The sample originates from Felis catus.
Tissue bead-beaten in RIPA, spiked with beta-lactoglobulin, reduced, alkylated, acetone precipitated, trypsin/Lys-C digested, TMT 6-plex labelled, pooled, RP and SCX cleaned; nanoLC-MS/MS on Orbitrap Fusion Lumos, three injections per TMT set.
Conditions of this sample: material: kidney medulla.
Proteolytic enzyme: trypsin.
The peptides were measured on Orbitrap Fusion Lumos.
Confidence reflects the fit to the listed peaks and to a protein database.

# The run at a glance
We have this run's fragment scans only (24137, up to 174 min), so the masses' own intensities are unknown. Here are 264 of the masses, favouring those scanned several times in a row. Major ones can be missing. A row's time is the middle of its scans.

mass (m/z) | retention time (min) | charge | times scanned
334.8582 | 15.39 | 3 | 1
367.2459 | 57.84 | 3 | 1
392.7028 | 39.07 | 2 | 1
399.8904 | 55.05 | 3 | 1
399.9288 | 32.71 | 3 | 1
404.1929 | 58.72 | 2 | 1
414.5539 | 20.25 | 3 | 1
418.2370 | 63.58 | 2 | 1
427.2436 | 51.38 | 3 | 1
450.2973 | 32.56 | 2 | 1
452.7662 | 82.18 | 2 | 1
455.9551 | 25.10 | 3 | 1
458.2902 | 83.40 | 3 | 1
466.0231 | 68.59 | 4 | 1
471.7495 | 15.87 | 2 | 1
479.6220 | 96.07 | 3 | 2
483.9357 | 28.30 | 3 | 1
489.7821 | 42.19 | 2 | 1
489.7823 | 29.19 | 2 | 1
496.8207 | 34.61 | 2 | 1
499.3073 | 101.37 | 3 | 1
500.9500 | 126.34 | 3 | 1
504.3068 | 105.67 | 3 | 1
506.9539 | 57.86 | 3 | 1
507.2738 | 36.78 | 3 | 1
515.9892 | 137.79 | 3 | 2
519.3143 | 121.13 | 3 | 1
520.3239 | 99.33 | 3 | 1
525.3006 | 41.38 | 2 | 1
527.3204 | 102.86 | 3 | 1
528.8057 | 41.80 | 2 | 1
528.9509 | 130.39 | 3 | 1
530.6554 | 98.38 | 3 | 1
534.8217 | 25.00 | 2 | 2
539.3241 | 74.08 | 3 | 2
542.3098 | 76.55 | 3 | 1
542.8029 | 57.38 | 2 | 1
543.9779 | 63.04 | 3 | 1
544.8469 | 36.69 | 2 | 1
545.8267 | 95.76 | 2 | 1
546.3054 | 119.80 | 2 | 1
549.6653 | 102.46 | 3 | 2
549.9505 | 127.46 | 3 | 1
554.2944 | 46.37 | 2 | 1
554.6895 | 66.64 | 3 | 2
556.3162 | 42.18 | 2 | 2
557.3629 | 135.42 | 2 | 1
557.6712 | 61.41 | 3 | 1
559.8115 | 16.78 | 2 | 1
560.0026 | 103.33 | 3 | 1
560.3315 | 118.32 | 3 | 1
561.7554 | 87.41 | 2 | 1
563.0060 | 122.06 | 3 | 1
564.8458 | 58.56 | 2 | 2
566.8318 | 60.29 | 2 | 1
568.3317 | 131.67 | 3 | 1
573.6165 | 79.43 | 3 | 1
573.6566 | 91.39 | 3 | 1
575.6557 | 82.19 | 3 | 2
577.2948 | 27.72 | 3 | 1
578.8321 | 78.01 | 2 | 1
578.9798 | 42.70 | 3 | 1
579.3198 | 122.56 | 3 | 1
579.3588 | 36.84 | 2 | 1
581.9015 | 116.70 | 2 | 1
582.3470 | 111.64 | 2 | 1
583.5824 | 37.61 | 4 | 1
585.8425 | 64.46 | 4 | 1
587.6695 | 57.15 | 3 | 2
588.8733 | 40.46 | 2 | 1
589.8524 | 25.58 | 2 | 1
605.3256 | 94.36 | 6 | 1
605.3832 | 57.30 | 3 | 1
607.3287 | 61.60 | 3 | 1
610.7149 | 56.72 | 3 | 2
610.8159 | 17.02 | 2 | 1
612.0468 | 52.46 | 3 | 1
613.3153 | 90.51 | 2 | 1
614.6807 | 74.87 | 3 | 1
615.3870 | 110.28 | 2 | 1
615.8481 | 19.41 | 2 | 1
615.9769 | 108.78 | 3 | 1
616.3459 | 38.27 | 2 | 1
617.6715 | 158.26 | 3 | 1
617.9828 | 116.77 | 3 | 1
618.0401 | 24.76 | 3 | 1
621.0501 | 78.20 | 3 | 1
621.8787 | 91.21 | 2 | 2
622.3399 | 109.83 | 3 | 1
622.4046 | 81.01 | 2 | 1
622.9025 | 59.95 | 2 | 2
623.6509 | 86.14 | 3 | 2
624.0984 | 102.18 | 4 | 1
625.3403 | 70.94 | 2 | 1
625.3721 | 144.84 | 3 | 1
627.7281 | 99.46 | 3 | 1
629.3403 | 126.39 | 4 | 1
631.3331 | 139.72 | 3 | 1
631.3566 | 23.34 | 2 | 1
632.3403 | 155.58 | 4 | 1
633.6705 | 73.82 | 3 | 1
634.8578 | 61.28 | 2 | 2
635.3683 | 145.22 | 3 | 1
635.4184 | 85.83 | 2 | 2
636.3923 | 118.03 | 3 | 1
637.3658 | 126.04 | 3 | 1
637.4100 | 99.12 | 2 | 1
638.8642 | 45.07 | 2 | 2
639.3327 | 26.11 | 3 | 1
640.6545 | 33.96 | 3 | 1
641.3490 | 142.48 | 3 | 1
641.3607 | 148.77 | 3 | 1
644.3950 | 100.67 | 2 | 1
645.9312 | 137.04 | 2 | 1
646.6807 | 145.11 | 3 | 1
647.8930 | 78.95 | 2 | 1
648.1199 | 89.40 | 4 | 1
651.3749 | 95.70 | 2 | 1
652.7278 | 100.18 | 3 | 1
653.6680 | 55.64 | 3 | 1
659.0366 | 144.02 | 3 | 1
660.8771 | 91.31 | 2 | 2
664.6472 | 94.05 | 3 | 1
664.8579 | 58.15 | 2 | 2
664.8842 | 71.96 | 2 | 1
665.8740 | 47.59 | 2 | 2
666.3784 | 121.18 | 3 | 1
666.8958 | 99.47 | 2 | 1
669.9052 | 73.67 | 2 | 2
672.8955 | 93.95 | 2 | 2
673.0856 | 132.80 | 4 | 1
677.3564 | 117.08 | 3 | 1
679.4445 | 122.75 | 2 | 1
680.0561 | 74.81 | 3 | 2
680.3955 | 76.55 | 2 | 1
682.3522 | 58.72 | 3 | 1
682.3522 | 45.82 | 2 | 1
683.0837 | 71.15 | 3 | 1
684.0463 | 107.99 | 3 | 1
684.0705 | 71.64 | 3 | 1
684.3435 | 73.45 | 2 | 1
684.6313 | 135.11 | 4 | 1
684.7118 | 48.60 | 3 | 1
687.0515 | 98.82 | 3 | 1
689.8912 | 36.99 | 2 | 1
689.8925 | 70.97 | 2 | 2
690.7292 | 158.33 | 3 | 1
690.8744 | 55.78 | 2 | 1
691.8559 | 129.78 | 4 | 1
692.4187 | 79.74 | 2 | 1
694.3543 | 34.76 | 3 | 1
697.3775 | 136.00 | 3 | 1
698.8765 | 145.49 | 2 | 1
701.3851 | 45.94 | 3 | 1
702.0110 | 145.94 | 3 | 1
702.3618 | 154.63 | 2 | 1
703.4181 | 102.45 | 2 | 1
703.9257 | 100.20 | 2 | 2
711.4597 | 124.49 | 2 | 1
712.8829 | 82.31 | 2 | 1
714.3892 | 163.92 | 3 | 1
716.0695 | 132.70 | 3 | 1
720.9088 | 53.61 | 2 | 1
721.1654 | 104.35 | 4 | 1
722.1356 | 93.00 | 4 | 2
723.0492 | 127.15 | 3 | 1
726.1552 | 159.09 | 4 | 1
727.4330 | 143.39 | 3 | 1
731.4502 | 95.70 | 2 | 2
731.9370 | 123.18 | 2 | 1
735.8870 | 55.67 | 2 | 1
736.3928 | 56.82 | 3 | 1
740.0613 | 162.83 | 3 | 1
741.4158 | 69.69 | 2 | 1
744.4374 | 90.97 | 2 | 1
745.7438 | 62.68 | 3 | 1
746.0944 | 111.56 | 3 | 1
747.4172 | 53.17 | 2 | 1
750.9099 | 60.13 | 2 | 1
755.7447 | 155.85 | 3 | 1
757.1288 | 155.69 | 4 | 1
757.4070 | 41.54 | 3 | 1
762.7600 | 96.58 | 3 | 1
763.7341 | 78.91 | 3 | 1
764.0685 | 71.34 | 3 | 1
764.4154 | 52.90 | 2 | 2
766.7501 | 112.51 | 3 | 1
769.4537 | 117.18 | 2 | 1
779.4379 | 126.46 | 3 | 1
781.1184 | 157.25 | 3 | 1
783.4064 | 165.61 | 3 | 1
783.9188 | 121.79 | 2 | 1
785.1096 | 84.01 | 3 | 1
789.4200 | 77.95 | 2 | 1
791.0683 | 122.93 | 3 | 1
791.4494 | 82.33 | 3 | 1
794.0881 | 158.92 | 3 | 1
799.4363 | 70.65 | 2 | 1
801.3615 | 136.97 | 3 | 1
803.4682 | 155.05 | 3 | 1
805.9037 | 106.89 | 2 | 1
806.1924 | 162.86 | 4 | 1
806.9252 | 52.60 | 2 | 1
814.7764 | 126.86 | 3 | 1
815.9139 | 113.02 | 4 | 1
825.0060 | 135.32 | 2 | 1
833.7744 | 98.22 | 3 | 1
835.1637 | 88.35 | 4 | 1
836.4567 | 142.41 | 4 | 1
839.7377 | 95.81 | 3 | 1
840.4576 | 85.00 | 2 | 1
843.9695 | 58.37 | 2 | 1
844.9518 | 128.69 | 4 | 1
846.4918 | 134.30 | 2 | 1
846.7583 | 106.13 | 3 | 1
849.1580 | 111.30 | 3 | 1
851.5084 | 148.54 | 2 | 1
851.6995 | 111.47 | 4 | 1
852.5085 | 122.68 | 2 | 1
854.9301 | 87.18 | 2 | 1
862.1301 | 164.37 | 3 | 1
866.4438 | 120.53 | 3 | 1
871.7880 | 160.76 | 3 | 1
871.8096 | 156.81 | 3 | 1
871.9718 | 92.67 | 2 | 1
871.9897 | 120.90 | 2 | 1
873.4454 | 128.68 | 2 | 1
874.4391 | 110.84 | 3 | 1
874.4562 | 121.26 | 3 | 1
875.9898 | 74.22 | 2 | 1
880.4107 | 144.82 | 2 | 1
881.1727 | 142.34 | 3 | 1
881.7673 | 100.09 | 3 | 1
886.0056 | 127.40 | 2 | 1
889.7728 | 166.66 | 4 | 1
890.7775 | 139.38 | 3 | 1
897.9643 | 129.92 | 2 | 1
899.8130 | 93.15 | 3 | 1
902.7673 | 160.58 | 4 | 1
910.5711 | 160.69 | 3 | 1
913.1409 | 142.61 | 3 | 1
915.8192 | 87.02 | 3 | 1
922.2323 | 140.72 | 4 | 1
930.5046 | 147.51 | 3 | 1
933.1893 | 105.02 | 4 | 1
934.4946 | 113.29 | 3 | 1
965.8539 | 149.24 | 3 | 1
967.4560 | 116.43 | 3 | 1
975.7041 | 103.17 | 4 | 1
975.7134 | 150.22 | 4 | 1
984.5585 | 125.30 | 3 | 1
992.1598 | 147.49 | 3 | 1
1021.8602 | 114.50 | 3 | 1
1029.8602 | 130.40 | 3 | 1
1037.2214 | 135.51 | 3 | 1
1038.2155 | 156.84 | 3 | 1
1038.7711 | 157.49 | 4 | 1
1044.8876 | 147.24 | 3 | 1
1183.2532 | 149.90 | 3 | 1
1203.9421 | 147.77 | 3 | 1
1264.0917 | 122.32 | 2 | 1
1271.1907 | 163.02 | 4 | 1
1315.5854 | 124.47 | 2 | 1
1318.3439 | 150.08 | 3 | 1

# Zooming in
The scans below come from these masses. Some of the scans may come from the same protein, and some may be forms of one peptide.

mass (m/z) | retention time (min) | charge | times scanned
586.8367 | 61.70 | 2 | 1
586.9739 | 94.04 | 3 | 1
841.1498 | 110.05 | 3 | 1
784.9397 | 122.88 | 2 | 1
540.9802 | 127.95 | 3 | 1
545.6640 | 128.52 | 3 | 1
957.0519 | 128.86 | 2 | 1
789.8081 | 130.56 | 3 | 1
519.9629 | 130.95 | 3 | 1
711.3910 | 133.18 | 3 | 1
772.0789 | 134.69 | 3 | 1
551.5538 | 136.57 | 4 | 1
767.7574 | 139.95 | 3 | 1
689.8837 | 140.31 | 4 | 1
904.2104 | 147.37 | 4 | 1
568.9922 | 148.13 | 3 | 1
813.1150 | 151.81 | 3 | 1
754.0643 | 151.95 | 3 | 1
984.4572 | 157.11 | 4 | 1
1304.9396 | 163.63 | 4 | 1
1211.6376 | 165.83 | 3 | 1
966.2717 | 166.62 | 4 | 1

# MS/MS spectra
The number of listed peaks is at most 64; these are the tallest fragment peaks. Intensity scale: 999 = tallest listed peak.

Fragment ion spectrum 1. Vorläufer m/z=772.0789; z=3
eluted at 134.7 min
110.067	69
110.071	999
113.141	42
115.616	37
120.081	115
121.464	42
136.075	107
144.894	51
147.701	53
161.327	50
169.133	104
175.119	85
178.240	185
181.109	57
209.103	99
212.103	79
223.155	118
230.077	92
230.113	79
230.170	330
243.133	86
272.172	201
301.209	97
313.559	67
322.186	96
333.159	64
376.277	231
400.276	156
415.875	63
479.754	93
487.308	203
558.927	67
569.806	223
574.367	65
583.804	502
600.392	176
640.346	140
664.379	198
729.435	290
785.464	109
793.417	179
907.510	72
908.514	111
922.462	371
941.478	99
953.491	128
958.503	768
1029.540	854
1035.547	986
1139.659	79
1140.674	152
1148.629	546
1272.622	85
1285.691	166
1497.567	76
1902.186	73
Explained peaks:
ion	m/z
y1 +R	175.119
y2 +F	322.186
y5 +TQL	664.379
y6 +E	793.417
y7 +E	922.462
y8 +I	1035.547
y9 +I	1148.629
y10 +H	1285.691
b1 +[TMT6plex]-A	301.209
b2 +V	400.276
b3 +S	487.308
b4 +L	600.392
b5 +E	729.435
b7 +ND	958.503
b8 +A	1029.540
b9^2 +H	583.804
b10^2 +I	640.346
b7-NH3	941.478
internal AH-CO	181.109
internal AH	209.103
internal TQ-H2O	212.103
internal ND	230.077
internal TQ	230.113
internal LE	243.133
Imm-H	110.071
Imm-F	120.081
whole tag	230.170
Top candidate: [TMT6plex]-AVSLENDAHIIEETQLFR, probability 99%

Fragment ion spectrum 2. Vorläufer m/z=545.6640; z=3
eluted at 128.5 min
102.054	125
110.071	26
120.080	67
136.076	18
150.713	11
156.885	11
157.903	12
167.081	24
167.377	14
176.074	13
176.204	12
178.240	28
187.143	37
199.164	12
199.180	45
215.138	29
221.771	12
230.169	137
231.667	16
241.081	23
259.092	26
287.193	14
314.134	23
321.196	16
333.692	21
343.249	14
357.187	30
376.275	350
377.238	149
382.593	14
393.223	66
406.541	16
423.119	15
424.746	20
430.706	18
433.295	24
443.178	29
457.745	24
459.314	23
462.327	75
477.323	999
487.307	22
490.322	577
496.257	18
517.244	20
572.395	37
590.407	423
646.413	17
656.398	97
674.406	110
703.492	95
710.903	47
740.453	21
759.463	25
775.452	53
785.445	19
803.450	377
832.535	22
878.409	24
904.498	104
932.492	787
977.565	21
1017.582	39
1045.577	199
Explained peaks:
ion	m/z
y1 +K[TMT6plex]	376.275
y2 +T	477.323
y3 +I	590.407
y4 +L	703.492
y5 +E	832.535
b1 +[TMT6plex]-F	377.238
b2 +I	490.322
b4 +PS	674.406
b5 +E	803.450
b6 +E	932.492
b7 +L	1045.577
y2-H2O	459.314
y3-H2O	572.395
y3-NH3^2	287.193
b4-H2O	656.398
b5-H2O	785.445
a2	462.327
a4	646.413
a5	775.452
a6	904.498
a7	1017.582
internal IT-CO	187.143
internal IT	215.138
internal EE-H2O	241.081
internal EE	259.092
internal PSE	314.134
internal PSEE	443.178
Imm-E	102.054
Imm-F	120.080
whole tag	230.169
Top candidate: [TMT6plex]-FIPSEELITK[TMT6plex], probability 99%

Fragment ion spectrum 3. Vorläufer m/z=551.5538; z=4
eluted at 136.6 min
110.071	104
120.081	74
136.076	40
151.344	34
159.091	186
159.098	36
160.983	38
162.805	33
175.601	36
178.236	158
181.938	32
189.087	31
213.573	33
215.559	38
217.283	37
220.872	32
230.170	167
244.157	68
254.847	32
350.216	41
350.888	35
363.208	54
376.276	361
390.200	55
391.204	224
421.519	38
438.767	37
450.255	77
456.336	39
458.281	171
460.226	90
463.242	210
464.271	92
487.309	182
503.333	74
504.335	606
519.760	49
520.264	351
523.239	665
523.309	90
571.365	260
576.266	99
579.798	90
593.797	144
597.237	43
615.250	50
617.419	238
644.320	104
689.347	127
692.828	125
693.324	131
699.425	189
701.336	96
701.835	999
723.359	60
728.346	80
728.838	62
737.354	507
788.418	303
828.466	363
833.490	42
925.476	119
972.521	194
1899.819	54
Explained peaks:
ion	m/z
y1 +K[TMT6plex]	376.276
y2 +Q	504.335
y3 +I	617.419
b3 +[TMT6plex]-AC[Carbamidomethyl]D	576.266
b4 +L	689.347
b5 +V	788.418
b6 +H	925.476
b6^2	463.242
b7^2 +N	520.264
b8^2 +F	593.797
b9^2 +T	644.320
b10^2 +D	701.835
b11^2 +A	737.354
y2-NH3	487.309
y2-NH3^2	244.157
b10-H2O^2	692.828
b10-NH3^2	693.324
b11-H2O^2	728.346
b11-NH3^2	728.838
internal LVH	350.216
Imm-H	110.071
Imm-F	120.081
whole tag	230.170
Top candidate: [TMT6plex]-AC[Carbamidomethyl]DLVHNFTDAIIQK[TMT6plex], probability 98%

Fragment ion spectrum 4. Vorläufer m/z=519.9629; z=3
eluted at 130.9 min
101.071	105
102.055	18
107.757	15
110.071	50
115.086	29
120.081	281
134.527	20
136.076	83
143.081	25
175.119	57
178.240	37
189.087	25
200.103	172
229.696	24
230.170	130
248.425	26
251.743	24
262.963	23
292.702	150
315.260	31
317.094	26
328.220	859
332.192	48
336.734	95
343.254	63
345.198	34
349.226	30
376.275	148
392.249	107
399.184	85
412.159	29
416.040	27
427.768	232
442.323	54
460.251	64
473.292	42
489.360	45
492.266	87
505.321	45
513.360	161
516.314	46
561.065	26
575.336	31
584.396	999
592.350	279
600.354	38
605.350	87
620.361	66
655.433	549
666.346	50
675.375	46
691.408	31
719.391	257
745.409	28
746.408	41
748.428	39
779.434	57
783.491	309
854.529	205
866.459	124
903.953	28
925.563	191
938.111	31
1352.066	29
Explained peaks:
ion	m/z
y1 +K[TMT6plex]	376.275
y2 +E	505.321
y3 +S	592.350
b1 +[TMT6plex]-D	345.198
b2 +F	492.266
b3 +I	605.350
b4 +N	719.391
b5 +F	866.459
Imm-E	102.055
Imm-F	120.081
whole tag	230.170
Top candidate: [TMT6plex]-DFINFVSEK[TMT6plex] at M+1, probability 99%

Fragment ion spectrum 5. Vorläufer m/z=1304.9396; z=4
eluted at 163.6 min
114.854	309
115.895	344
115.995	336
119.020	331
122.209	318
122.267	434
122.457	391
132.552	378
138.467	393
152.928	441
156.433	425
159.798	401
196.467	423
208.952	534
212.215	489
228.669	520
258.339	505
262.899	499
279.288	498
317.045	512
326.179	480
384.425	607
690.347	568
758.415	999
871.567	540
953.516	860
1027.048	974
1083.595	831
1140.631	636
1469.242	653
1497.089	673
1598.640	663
Explained peaks:
ion	m/z
b9^2	758.415
b12^2 +YLN	953.516
b13^2 +F	1027.048
b14^2 +I	1083.595
Top candidate: [TMT6plex]-ILEDVK[TMT6plex]EDDYLNFILFSGDVTTWK[TMT6plex]DTLVQATPENIEEAR at M+2, probability 55%

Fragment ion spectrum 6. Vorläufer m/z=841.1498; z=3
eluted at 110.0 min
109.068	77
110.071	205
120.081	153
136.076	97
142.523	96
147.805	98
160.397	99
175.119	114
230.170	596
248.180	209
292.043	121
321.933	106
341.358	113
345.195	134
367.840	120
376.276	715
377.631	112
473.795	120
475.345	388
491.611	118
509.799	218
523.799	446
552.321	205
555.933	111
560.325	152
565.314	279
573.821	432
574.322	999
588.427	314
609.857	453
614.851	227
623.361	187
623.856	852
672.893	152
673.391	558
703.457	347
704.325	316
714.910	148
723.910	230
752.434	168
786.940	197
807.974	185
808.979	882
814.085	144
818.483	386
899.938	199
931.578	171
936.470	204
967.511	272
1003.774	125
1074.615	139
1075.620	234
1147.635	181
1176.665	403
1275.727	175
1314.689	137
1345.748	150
Explained peaks:
ion	m/z
y1 +K[TMT6plex]	376.276
y2 +V	475.345
y3 +L	588.427
y4 +D	703.457
y5 +D	818.483
y7^2 +SL	509.799
y8 +G	1075.620
y9 +T	1176.665
y10 +V	1275.727
b5^2	523.799
b6 +T	1147.635
b6^2	574.322
b7^2 +V	623.856
b8^2 +V	673.391
b9^2 +T	723.910
b14^2	967.511
b6-H2O^2	565.314
b7-H2O^2	614.851
b9-H2O^2	714.910
b11-H2O^2	786.940
whole tag	230.170
Top candidate: [TMT6plex]-K[TMT6plex]ENSETVVTGSLDDLVK[TMT6plex], probability 99%

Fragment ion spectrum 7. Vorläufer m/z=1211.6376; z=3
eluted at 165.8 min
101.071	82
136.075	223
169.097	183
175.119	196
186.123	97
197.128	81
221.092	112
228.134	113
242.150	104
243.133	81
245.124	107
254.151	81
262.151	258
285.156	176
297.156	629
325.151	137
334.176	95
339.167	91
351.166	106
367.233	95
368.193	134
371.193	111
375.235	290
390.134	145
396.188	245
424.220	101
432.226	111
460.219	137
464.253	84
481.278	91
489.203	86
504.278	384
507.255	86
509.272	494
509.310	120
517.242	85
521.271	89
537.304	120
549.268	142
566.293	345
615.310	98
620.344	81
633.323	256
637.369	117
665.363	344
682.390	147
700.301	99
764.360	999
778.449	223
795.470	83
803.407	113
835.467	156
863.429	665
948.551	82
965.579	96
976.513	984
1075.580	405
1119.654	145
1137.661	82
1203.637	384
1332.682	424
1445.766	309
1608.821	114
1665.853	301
Explained peaks:
ion	m/z
y1 +R	175.119
y2 +S	262.151
y3 +I	375.235
y4 +E	504.278
y5 +E	633.323
y6 +M	764.360
y7 +V	863.429
y8 +L	976.513
y9 +V	1075.580
y10 +Q	1203.637
y11 +E	1332.682
y12 +L	1445.766
y13 +Y	1608.821
y14 +G	1665.853
b2 +QL	242.150
b7	682.390
b8 +L	795.470
b10 +GI	965.579
b12 +TA	1137.661
y2-NH3	245.124
y5-H2O	615.310
b4-NH3	396.188
b5-NH3	509.272
b6-NH3	566.293
b7-NH3	665.363
b8-NH3	778.449
b9-NH3	835.467
b10-NH3	948.551
b12-H2O	1119.654
a1	101.071
internal AP	169.097
internal YG	221.092
internal NL	228.134
internal LE	243.133
internal LGN	285.156
internal PAQ	297.156
internal LGY	334.176
internal APAQ	368.193
internal LEQ	371.193
internal MEE	390.134
internal PAQY	460.219
internal VMEE	489.203
internal PAQYG	517.242
Imm-Y	136.075
Top candidate: QLGNLGVLGITAPAQYGGSGLGYLEQVLVMEEISR, probability 99%

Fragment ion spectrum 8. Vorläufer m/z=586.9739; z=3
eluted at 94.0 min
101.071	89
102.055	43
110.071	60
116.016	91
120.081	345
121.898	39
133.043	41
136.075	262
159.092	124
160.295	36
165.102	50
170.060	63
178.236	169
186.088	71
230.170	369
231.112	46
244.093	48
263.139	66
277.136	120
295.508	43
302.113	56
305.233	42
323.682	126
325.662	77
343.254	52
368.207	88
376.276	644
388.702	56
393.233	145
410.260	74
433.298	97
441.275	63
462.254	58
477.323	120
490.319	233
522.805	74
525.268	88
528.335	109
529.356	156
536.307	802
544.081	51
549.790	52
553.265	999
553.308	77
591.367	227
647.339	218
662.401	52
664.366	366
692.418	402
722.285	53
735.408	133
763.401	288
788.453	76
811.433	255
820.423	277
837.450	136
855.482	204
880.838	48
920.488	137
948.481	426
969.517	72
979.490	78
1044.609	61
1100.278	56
Explained peaks:
ion	m/z
y1 +K[TMT6plex]	376.276
y2 +C[Carbamidomethyl]	536.307
y3 +Q	664.366
y4 +F	811.433
b1 +[TMT6plex]-Y	393.233
b2 +C[Carbamidomethyl]	553.265
b4 +PL	763.401
b5 +G	820.423
b6 +Q	948.481
y3-NH3	647.339
y6-NH3	979.490
a2	525.268
a4	735.408
a6	920.488
internal GQ	186.088
Imm-Q	101.071
Imm-F	120.081
Imm-C(cam)	133.043
Imm-Y	136.075
whole tag	230.170
Top candidate: [TMT6plex]-YC[Carbamidomethyl]PLGQFQC[Carbamidomethyl]K[TMT6plex], probability 99%

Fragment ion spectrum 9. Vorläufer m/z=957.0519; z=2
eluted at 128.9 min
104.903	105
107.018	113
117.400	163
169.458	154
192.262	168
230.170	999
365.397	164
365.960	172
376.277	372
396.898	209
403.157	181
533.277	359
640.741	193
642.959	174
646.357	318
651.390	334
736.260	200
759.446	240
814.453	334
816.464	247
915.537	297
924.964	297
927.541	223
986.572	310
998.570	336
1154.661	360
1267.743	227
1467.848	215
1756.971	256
Explained peaks:
ion	m/z
y1 +K[TMT6plex]	376.277
y4 +SST	651.390
y5 +Y	814.453
y6 +L	927.541
y7 +A	998.570
y9 +GV	1154.661
y10 +I	1267.743
y12 +SI	1467.848
b3 +[TMT6plex]-ESS	533.277
b4 +I	646.357
b5 +I	759.446
b6 +G	816.464
b7 +V	915.537
b8 +A	986.572
whole tag	230.170
Top candidate: [TMT6plex]-ESSIIGVALYSSTK[TMT6plex], probability 99%

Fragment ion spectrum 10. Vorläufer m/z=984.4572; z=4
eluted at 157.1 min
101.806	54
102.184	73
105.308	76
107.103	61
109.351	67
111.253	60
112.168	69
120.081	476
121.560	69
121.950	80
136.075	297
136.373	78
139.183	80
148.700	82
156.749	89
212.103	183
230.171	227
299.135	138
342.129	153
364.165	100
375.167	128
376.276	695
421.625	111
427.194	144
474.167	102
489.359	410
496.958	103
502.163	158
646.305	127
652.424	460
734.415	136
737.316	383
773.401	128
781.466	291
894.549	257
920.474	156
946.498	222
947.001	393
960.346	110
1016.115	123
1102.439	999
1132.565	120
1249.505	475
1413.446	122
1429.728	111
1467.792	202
Explained peaks:
ion	m/z
y1 +K[TMT6plex]	376.276
y2 +L	489.359
y3 +Y	652.424
y4 +E	781.466
y5 +L	894.549
y10	1467.792
b4	737.316
b7 +YSD	1102.439
b8 +F	1249.505
internal PN	212.103
internal PNS	299.135
internal PED	342.129
internal PNY	375.167
internal PNSQ	427.194
internal PEDC[Carbamidomethyl]	502.163
Imm-F	120.081
Imm-Y	136.075
whole tag	230.171
Top candidate: [TMT6plex]-EMSC[Carbamidomethyl]YSDFPFPEDC[Carbamidomethyl]PNYVPNSQFLEYLK[TMT6plex], probability 90%

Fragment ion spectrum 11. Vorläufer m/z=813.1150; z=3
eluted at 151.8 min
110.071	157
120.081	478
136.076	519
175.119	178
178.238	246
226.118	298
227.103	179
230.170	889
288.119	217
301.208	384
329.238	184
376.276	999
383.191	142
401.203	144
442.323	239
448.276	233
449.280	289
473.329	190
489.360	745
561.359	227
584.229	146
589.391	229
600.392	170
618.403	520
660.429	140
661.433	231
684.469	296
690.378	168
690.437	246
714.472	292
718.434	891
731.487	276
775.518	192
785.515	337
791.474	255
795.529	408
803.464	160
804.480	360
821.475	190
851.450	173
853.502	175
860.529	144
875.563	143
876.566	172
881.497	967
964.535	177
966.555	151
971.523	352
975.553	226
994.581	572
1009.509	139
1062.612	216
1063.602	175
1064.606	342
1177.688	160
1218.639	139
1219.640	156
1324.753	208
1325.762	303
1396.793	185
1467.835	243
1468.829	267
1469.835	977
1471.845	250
Explained peaks:
ion	m/z
y1 +K[TMT6plex]	376.276
y2 +L	489.360
y3 +E	618.403
y4 +L	731.487
y5 +E	860.529
y6 +D	975.553
y8 +NE	1218.639
b1 +[TMT6plex]-V	329.238
b2 +L	442.323
b3 +F	589.391
b4 +E	718.434
b5 +Y	881.497
b6 +L	994.581
y3-H2O	600.392
y12-H2O^2	851.450
a4	690.437
a5	853.502
internal PQNED	584.229
Imm-F	120.081
Imm-Y	136.076
whole tag	230.170
y8 isotope	1219.640
Top candidate: [TMT6plex]-VLFEYLPQNEDELELK[TMT6plex], probability 99%

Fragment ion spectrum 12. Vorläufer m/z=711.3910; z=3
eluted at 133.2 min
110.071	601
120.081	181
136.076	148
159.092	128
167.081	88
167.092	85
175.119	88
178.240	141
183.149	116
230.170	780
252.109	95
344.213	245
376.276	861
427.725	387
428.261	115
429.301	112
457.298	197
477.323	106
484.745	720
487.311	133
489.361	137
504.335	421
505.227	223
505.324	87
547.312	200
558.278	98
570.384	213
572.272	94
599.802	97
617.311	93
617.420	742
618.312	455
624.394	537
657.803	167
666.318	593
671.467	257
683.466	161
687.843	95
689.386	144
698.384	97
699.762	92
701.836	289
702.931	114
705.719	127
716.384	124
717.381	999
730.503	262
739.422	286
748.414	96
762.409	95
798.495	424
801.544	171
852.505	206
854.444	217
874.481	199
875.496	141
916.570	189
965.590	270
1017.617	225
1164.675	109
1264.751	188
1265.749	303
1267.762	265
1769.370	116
Against scan 3, the neutral mass is about 71.03 Da lighter. The peaks in common include scan 3's y1, y2 and y3. Moved by the same mass, divided by the ion's charge: that scan's b3 to 505.227 (b2 here), b4 to 618.312 (b3 here), b5 to 717.381 (b4 here), b6 to 854.444 (b5 here), b6^2 to 427.725 (b5^2 here).
Explained peaks:
ion	m/z
y1 +K[TMT6plex]	376.276
y2 +Q	504.335
y3 +I	617.420
y4 +I	730.503
y5 +A	801.544
y6 +D	916.570
y7 +T	1017.617
y8 +F	1164.675
b2 +[TMT6plex]-C[Carbamidomethyl]D	505.227
b3 +L	618.312
b4 +V	717.381
b5 +H	854.444
b5^2	427.725
b6^2 +N	484.745
b7^2 +F	558.278
b9^2 +TD	666.318
b10^2 +A	701.836
y2-NH3	487.311
b8-H2O^2	599.802
b9-NH3^2	657.803
a4	689.386
precursor-NH3^3	705.719
internal HN	252.109
Imm-H	110.071
Imm-F	120.081
whole tag	230.170
Top candidate: [TMT6plex]-C[Carbamidomethyl]DLVHNFTDAIIQK[TMT6plex], probability 99%

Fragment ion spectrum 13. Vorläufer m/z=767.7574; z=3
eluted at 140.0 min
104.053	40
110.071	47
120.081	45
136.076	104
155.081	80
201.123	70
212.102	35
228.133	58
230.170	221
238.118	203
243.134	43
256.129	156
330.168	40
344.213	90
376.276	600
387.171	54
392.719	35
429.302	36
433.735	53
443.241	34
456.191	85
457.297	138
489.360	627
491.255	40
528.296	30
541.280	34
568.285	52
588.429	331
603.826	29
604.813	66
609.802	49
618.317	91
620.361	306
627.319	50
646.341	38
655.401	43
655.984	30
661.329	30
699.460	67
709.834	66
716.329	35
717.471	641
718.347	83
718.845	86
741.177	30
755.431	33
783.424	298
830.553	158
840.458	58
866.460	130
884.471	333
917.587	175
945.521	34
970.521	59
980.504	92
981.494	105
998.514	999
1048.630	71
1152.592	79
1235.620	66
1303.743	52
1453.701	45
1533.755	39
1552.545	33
Explained peaks:
ion	m/z
y1 +K[TMT6plex]	376.276
y2 +L	489.360
y3 +V	588.429
y4 +E	717.471
y5 +I	830.553
y6 +S	917.587
y7 +M	1048.630
y10 +PGT	1303.743
b1 +[TMT6plex]-N	344.213
b2 +L	457.297
b3 +Y	620.361
b4 +Y	783.424
b5 +T	884.471
b6 +N	998.514
b8 +PG	1152.592
y4-H2O	699.460
y15-H2O^2	970.521
b5-H2O	866.460
b6-H2O	980.504
b6-NH3	981.494
b9-H2O	1235.620
b11-H2O	1453.701
a2	429.302
a4	755.431
internal PG	155.081
internal SI	201.123
internal NP	212.102
internal PGT-H2O	238.118
internal IE	243.134
internal PGT	256.129
internal SIE	330.168
internal PGTM	387.171
Imm-M	104.053
Imm-Y	136.076
whole tag	230.170
Top candidate: [TMT6plex]-NLYYTNPGTMSIEVLK[TMT6plex], probability 99%

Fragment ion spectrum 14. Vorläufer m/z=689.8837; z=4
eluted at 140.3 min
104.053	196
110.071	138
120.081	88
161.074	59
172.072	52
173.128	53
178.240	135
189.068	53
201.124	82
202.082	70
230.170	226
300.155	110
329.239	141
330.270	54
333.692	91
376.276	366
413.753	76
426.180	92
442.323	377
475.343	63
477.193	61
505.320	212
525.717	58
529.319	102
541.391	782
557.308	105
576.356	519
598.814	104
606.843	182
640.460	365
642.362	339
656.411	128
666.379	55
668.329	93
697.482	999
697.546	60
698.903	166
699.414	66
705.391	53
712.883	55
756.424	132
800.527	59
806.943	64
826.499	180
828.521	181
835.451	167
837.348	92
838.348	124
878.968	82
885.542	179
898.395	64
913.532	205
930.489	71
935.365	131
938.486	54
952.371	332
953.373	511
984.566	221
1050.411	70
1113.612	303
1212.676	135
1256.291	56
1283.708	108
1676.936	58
Explained peaks:
ion	m/z
y1 +K[TMT6plex]	376.276
y2 +E	505.320
y3 +A	576.356
y5 +HL	826.499
y5^2	413.753
y6 +S	913.532
y7 +A	984.566
y8 +E	1113.612
y8^2	557.308
y9 +V	1212.676
y9^2	606.843
y10 +A	1283.708
y10^2	642.362
y11^2 +I	698.903
y12^2 +D	756.424
y13^2 +T	806.943
y14^2 +G	835.451
y15^2 +S	878.968
b1 +[TMT6plex]-V	329.239
b2 +L	442.323
b3 +V	541.391
b4 +V	640.460
b5 +G	697.482
b6 +M	828.521
b7 +G	885.542
a6	800.527
internal GM-CO	161.074
internal GN	172.072
internal GM	189.068
internal NS	202.082
internal DIA	300.155
Imm-M	104.053
Imm-H	110.071
whole tag	230.170
Top candidate: [TMT6plex]-VLVVGMGNSGTDIAVEASHLAEK[TMT6plex] at M+1, probability 99%

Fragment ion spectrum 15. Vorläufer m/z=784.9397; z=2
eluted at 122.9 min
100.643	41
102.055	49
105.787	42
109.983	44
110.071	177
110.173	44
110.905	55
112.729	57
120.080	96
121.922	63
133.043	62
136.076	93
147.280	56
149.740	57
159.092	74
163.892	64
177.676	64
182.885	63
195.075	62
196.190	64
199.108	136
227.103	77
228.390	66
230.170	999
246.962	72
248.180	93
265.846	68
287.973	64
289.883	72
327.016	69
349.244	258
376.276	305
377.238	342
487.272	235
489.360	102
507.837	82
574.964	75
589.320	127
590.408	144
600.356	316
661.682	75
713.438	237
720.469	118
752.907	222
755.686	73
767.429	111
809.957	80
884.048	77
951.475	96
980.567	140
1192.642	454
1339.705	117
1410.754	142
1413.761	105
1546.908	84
Explained peaks:
ion	m/z
y1 +K[TMT6plex]	376.276
y2 +L	489.360
y3 +T	590.408
y6 +ENF	980.567
y8 +PD	1192.642
b1 +[TMT6plex]-F	377.238
b3 +PD	589.320
a1	349.244
Imm-E	102.055
Imm-F	120.080
whole tag	230.170
Top candidate: [TMT6plex]-FPDENFTLK[TMT6plex], probability 99%

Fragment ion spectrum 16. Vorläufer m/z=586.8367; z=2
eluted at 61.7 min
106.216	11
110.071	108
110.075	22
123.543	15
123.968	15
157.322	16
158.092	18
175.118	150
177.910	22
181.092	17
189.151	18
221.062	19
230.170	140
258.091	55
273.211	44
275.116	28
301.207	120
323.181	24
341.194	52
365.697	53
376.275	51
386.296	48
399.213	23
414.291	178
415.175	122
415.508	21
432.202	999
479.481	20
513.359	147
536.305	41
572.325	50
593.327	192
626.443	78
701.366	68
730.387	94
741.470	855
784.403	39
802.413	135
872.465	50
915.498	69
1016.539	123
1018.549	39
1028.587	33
Explained peaks:
ion	m/z
y1 +R	175.118
y3 +PC[Carbamidomethyl]	432.202
y7	872.465
b1 +[TMT6plex]-A	301.207
b2 +I	414.291
b3 +V	513.359
b4 +L	626.443
b5 +D	741.470
y1-NH3	158.092
y3-NH3	415.175
a1	273.211
a2	386.296
internal PC[Carbamidomethyl]	258.091
whole tag	230.170
Top candidate: [TMT6plex]-AIVLDPC[Carbamidomethyl]R, probability 99%

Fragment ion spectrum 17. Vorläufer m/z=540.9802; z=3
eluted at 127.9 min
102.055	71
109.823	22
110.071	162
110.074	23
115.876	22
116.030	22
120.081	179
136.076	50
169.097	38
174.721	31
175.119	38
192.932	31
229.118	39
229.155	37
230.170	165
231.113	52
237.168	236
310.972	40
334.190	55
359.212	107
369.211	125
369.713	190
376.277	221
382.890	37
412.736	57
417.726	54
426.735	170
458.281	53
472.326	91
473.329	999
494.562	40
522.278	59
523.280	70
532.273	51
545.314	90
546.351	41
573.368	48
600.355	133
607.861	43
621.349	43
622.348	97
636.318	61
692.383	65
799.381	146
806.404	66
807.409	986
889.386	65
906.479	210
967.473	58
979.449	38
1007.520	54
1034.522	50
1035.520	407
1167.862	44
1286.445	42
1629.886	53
Explained peaks:
ion	m/z
y1 +K[TMT6plex]	376.277
y2 +P	473.329
y2^2	237.168
b1 +[TMT6plex]-E	359.212
b2 +V	458.281
b3 +S	545.314
b4 +F	692.383
b5 +D	807.409
b6 +V	906.479
b7 +E	1035.520
a7	1007.520
internal VE	229.118
Imm-E	102.055
Imm-F	120.081
whole tag	230.170
Top candidate: [TMT6plex]-EVSFDVELPK[TMT6plex], probability 99%

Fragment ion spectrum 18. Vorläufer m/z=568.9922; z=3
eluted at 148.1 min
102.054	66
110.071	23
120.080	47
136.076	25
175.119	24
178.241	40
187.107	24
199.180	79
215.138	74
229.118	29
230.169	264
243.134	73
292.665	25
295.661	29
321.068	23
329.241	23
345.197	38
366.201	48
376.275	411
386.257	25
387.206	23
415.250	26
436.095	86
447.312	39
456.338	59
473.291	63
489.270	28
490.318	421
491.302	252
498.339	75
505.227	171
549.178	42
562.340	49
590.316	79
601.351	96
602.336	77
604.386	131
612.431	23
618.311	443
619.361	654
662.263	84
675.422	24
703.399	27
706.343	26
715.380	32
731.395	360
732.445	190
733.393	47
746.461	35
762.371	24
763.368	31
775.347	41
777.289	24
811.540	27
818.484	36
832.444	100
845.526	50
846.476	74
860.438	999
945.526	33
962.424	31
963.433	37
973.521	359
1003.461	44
Explained peaks:
ion	m/z
y1 +K[TMT6plex]	376.275
y2 +N	490.318
y3 +E	619.361
y4 +I	732.445
y5 +L	845.526
b1 +[TMT6plex]-D	345.197
b2 +C[Carbamidomethyl]	505.227
b3 +L	618.311
b4 +L	731.395
b5 +E	860.438
b6 +L	973.521
y2-NH3	473.291
y3-H2O	601.351
y3-NH3	602.336
a3	590.316
a4	703.399
a5	832.444
a6	945.526
internal LE-CO	215.138
internal LE	243.134
internal C[Carbamidomethyl]LL	387.206
Imm-E	102.054
whole tag	230.169
Top candidate: [TMT6plex]-DC[Carbamidomethyl]LLELIENK[TMT6plex], probability 99%

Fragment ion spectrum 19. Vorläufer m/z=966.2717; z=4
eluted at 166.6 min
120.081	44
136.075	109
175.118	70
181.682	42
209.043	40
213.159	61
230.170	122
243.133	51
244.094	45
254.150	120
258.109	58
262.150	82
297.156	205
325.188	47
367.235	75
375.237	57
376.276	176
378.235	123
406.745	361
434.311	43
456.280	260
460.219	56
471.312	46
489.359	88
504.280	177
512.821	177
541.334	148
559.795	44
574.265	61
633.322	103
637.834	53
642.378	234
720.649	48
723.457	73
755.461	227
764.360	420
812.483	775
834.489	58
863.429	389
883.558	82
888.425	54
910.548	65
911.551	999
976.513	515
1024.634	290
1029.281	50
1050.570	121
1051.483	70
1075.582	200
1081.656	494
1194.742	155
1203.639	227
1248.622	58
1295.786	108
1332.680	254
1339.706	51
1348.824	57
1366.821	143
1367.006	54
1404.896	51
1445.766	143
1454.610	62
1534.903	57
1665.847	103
Against scan 7, this peptide measures about 229.17 Da heavier. The peaks in common include scan 7's y6, y7, y8, y9, y10, y11, y12 and y14. Shifted by that mass: that scan's b2 to 471.312, b7 to 911.551, b8 to 1024.634, b10 to 1194.742, b12 to 1366.821.
Explained peaks:
ion	m/z
y1 +R	175.118
y2 +S	262.150
y3 +I	375.237
y4 +E	504.280
y5 +E	633.322
y6 +M	764.360
y7 +V	863.429
y8 +L	976.513
y9 +V	1075.582
y10 +Q	1203.639
y11 +E	1332.680
y12 +L	1445.766
y14 +GY	1665.847
y23^2	1248.622
b2 +[TMT6plex]-QL	471.312
b4 +GN	642.378
b5 +L	755.461
b6 +G	812.483
b7 +V	911.551
b8 +L	1024.634
b9 +G	1081.656
b10 +I	1194.742
b11 +T	1295.786
b12 +A	1366.821
b14 +PA	1534.903
b12-H2O	1348.824
a7	883.558
internal VL	213.159
internal LE	243.133
internal EQ	258.109
internal PAQ	297.156
internal PAQY	460.219
internal PAQYGG	574.265
Imm-Y	136.075
whole tag	230.170
Top candidate: [TMT6plex]-QLGNLGVLGITAPAQYGGSGLGYLEQVLVMEEISR, probability 98%

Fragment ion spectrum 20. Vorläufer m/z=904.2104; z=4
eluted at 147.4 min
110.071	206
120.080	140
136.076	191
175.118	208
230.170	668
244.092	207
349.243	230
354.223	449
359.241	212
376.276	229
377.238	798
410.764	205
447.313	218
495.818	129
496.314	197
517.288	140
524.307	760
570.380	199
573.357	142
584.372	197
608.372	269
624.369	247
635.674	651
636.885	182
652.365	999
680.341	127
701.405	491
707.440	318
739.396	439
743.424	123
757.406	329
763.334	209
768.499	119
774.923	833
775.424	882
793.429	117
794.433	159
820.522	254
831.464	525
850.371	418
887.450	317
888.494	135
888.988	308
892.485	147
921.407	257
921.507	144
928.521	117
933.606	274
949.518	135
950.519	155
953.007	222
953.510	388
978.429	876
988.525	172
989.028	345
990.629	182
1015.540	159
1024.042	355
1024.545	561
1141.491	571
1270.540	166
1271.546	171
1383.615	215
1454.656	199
Explained peaks:
ion	m/z
y1 +R	175.118
y3 +IA	359.241
y6 +C[Carbamidomethyl]ED	763.334
y7 +S	850.371
y8 +A	921.407
y9 +G	978.429
y10 +Y	1141.491
y11 +E	1270.540
y12 +L	1383.615
y13 +A	1454.656
b4	570.380
b5 +H	707.440
b5^2	354.223
b6 +I	820.522
b6^2	410.764
b7 +L	933.606
b8 +G	990.629
b8^2	495.818
b11^2 +PGA	608.372
b12^2 +G	636.885
b13^2 +E	701.405
b14^2 +M[Oxidation]	774.923
b15^2 +I	831.464
b16^2 +N	888.494
b17^2 +E	953.007
b18^2 +A	988.525
b19^2 +A	1024.042
b19-NH3^2	1015.540
internal NE	244.092
Imm-H	110.071
Imm-Y	136.076
whole tag	230.170
b14^2 isotope	775.424
b17^2 isotope	953.510
b18^2 isotope	989.028
b19^2 isotope	1024.545
y11 isotope	1271.546
Top candidate: [TMT6plex]-VLGAHILGPGAGEM[Oxidation]INEAALALEYGASC[Carbamidomethyl]EDIAR, probability 99%

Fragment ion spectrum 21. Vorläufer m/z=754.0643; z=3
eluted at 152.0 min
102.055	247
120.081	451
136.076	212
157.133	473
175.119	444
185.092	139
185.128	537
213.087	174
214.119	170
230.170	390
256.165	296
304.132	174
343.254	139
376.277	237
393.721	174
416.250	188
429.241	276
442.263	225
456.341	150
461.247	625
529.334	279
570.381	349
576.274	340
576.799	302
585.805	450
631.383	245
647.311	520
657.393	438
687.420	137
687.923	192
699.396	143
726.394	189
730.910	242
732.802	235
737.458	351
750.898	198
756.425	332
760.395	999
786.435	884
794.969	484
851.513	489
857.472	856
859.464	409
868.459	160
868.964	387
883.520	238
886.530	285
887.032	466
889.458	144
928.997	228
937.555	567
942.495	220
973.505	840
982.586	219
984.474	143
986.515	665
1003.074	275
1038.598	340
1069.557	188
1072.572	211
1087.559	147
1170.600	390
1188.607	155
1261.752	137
Explained peaks:
ion	m/z
y1 +R	175.119
y4 +ASQ	461.247
y5 +D	576.274
y6 +A	647.311
y7 +L	760.395
y8 +V	859.464
y9 +N	973.505
y10 +V	1072.572
b1 +[TMT6plex]-W	416.250
b2 +I	529.334
b3 +Q	657.393
b4 +E	786.435
b5 +A	857.472
b6 +E	986.515
b7 +T	1087.559
b8 +T	1188.607
b7-H2O	1069.557
b8-H2O	1170.600
internal LA-CO	157.133
internal LA	185.128
internal VN	214.119
Imm-E	102.055
whole tag	230.170
Top candidate: [TMT6plex]-WIQEAETTVNVLADASQR, probability 99%

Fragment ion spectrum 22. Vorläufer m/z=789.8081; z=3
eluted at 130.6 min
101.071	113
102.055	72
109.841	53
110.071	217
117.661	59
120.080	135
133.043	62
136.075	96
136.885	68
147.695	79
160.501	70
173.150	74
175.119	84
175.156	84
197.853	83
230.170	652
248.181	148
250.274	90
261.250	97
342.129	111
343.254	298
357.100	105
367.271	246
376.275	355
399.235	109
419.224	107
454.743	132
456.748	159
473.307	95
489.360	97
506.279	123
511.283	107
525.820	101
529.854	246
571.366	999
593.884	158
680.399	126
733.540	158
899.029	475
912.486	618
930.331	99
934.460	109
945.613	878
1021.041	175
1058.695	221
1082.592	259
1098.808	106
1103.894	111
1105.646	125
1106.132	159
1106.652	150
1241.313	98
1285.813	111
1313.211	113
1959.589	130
Explained peaks:
ion	m/z
y1 +K[TMT6plex]	376.275
y2 +K[TMT6plex]	733.540
y2^2	367.271
y4 +PD	945.613
y4^2	473.307
y5 +L	1058.695
y5^2	529.854
y6^2 +Q	593.884
y7 +V	1285.813
y12^2	899.029
b1 +[TMT6plex]-L	343.254
b3 +LD	571.366
b6 +PED	912.486
b8 +VA	1082.592
internal DPE	342.129
Imm-Q	101.071
Imm-E	102.055
whole tag	230.170
Top candidate: [TMT6plex]-LLDPEDVAVQLPDK[TMT6plex]K[TMT6plex], probability 99%

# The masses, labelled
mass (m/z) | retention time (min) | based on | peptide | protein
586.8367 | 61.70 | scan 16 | [TMT6plex]-AIVLDPC[Carbamidomethyl]R | LRP2
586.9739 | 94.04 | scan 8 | [TMT6plex]-YC[Carbamidomethyl]PLGQFQC[Carbamidomethyl]K[TMT6plex] | LRP2
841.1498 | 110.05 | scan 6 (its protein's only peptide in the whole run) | [TMT6plex]-K[TMT6plex]ENSETVVTGSLDDLVK[TMT6plex] | WDR61 (rests on one peptide)
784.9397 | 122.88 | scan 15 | [TMT6plex]-FPDENFTLK[TMT6plex] | PPIF
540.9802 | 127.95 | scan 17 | [TMT6plex]-EVSFDVELPK[TMT6plex] | ITIH3
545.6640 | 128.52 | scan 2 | [TMT6plex]-FIPSEELITK[TMT6plex] | PHYH
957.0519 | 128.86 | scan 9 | [TMT6plex]-ESSIIGVALYSSTK[TMT6plex] | CRYZ
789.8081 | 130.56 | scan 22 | [TMT6plex]-LLDPEDVAVQLPDK[TMT6plex]K[TMT6plex] | UTRN
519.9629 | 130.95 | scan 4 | [TMT6plex]-DFINFVSEK[TMT6plex] at M+1 | TMX1
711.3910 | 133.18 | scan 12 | [TMT6plex]-C[Carbamidomethyl]DLVHNFTDAIIQK[TMT6plex] | Uncharacterized protein (A0ABI8ALF3)
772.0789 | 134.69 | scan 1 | [TMT6plex]-AVSLENDAHIIEETQLFR | SEMA4D
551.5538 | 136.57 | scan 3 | [TMT6plex]-AC[Carbamidomethyl]DLVHNFTDAIIQK[TMT6plex] | Uncharacterized protein (A0ABI8ALF3)
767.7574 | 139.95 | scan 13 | [TMT6plex]-NLYYTNPGTMSIEVLK[TMT6plex] | LRP2
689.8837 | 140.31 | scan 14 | [TMT6plex]-VLVVGMGNSGTDIAVEASHLAEK[TMT6plex] at M+1 | FMO1
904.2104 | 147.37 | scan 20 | [TMT6plex]-VLGAHILGPGAGEM[Oxidation]INEAALALEYGASC[Carbamidomethyl]EDIAR | DLD
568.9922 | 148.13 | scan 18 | [TMT6plex]-DC[Carbamidomethyl]LLELIENK[TMT6plex] | C9orf64
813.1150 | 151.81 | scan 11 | [TMT6plex]-VLFEYLPQNEDELELK[TMT6plex] | CD2AP
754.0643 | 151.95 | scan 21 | [TMT6plex]-WIQEAETTVNVLADASQR | UTRN
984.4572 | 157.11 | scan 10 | [TMT6plex]-EMSC[Carbamidomethyl]YSDFPFPEDC[Carbamidomethyl]PNYVPNSQFLEYLK[TMT6plex] | FMO1
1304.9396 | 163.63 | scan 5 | [TMT6plex]-ILEDVK[TMT6plex]EDDYLNFILFSGDVTTWK[TMT6plex]DTLVQATPENIEEAR at M+2 (uncertain) | ITIH3, if the peptide is right
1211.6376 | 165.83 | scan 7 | QLGNLGVLGITAPAQYGGSGLGYLEQVLVMEEISR | IVD
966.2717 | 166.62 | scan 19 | [TMT6plex]-QLGNLGVLGITAPAQYGGSGLGYLEQVLVMEEISR | IVD

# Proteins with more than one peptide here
- Scans 3 and 12: 2 peptides of Uncharacterized protein (A0ABI8ALF3). These scans cover residues 86-100 of its 318 residues.
- Scans 8, 13 and 16: 3 peptides of EGF-like domain-containing protein (LRP2, A0ABI8A380). These scans cover residues 1837-1852, 2512-2519 and 3552-3561 of its 4651 residues.
- Scans 10 and 14: 2 peptides of Dimethylaniline monooxygenase [N-oxide-forming] (FMO1, A0ABI7WAA9). These scans cover residues 65-92 and 187-209 of its 532 residues.
- Scans 21 and 22: 2 peptides of Utrophin (UTRN, A0ABI7X2K6). These scans cover residues 230-244 and 2462-2479 of its 3436 residues.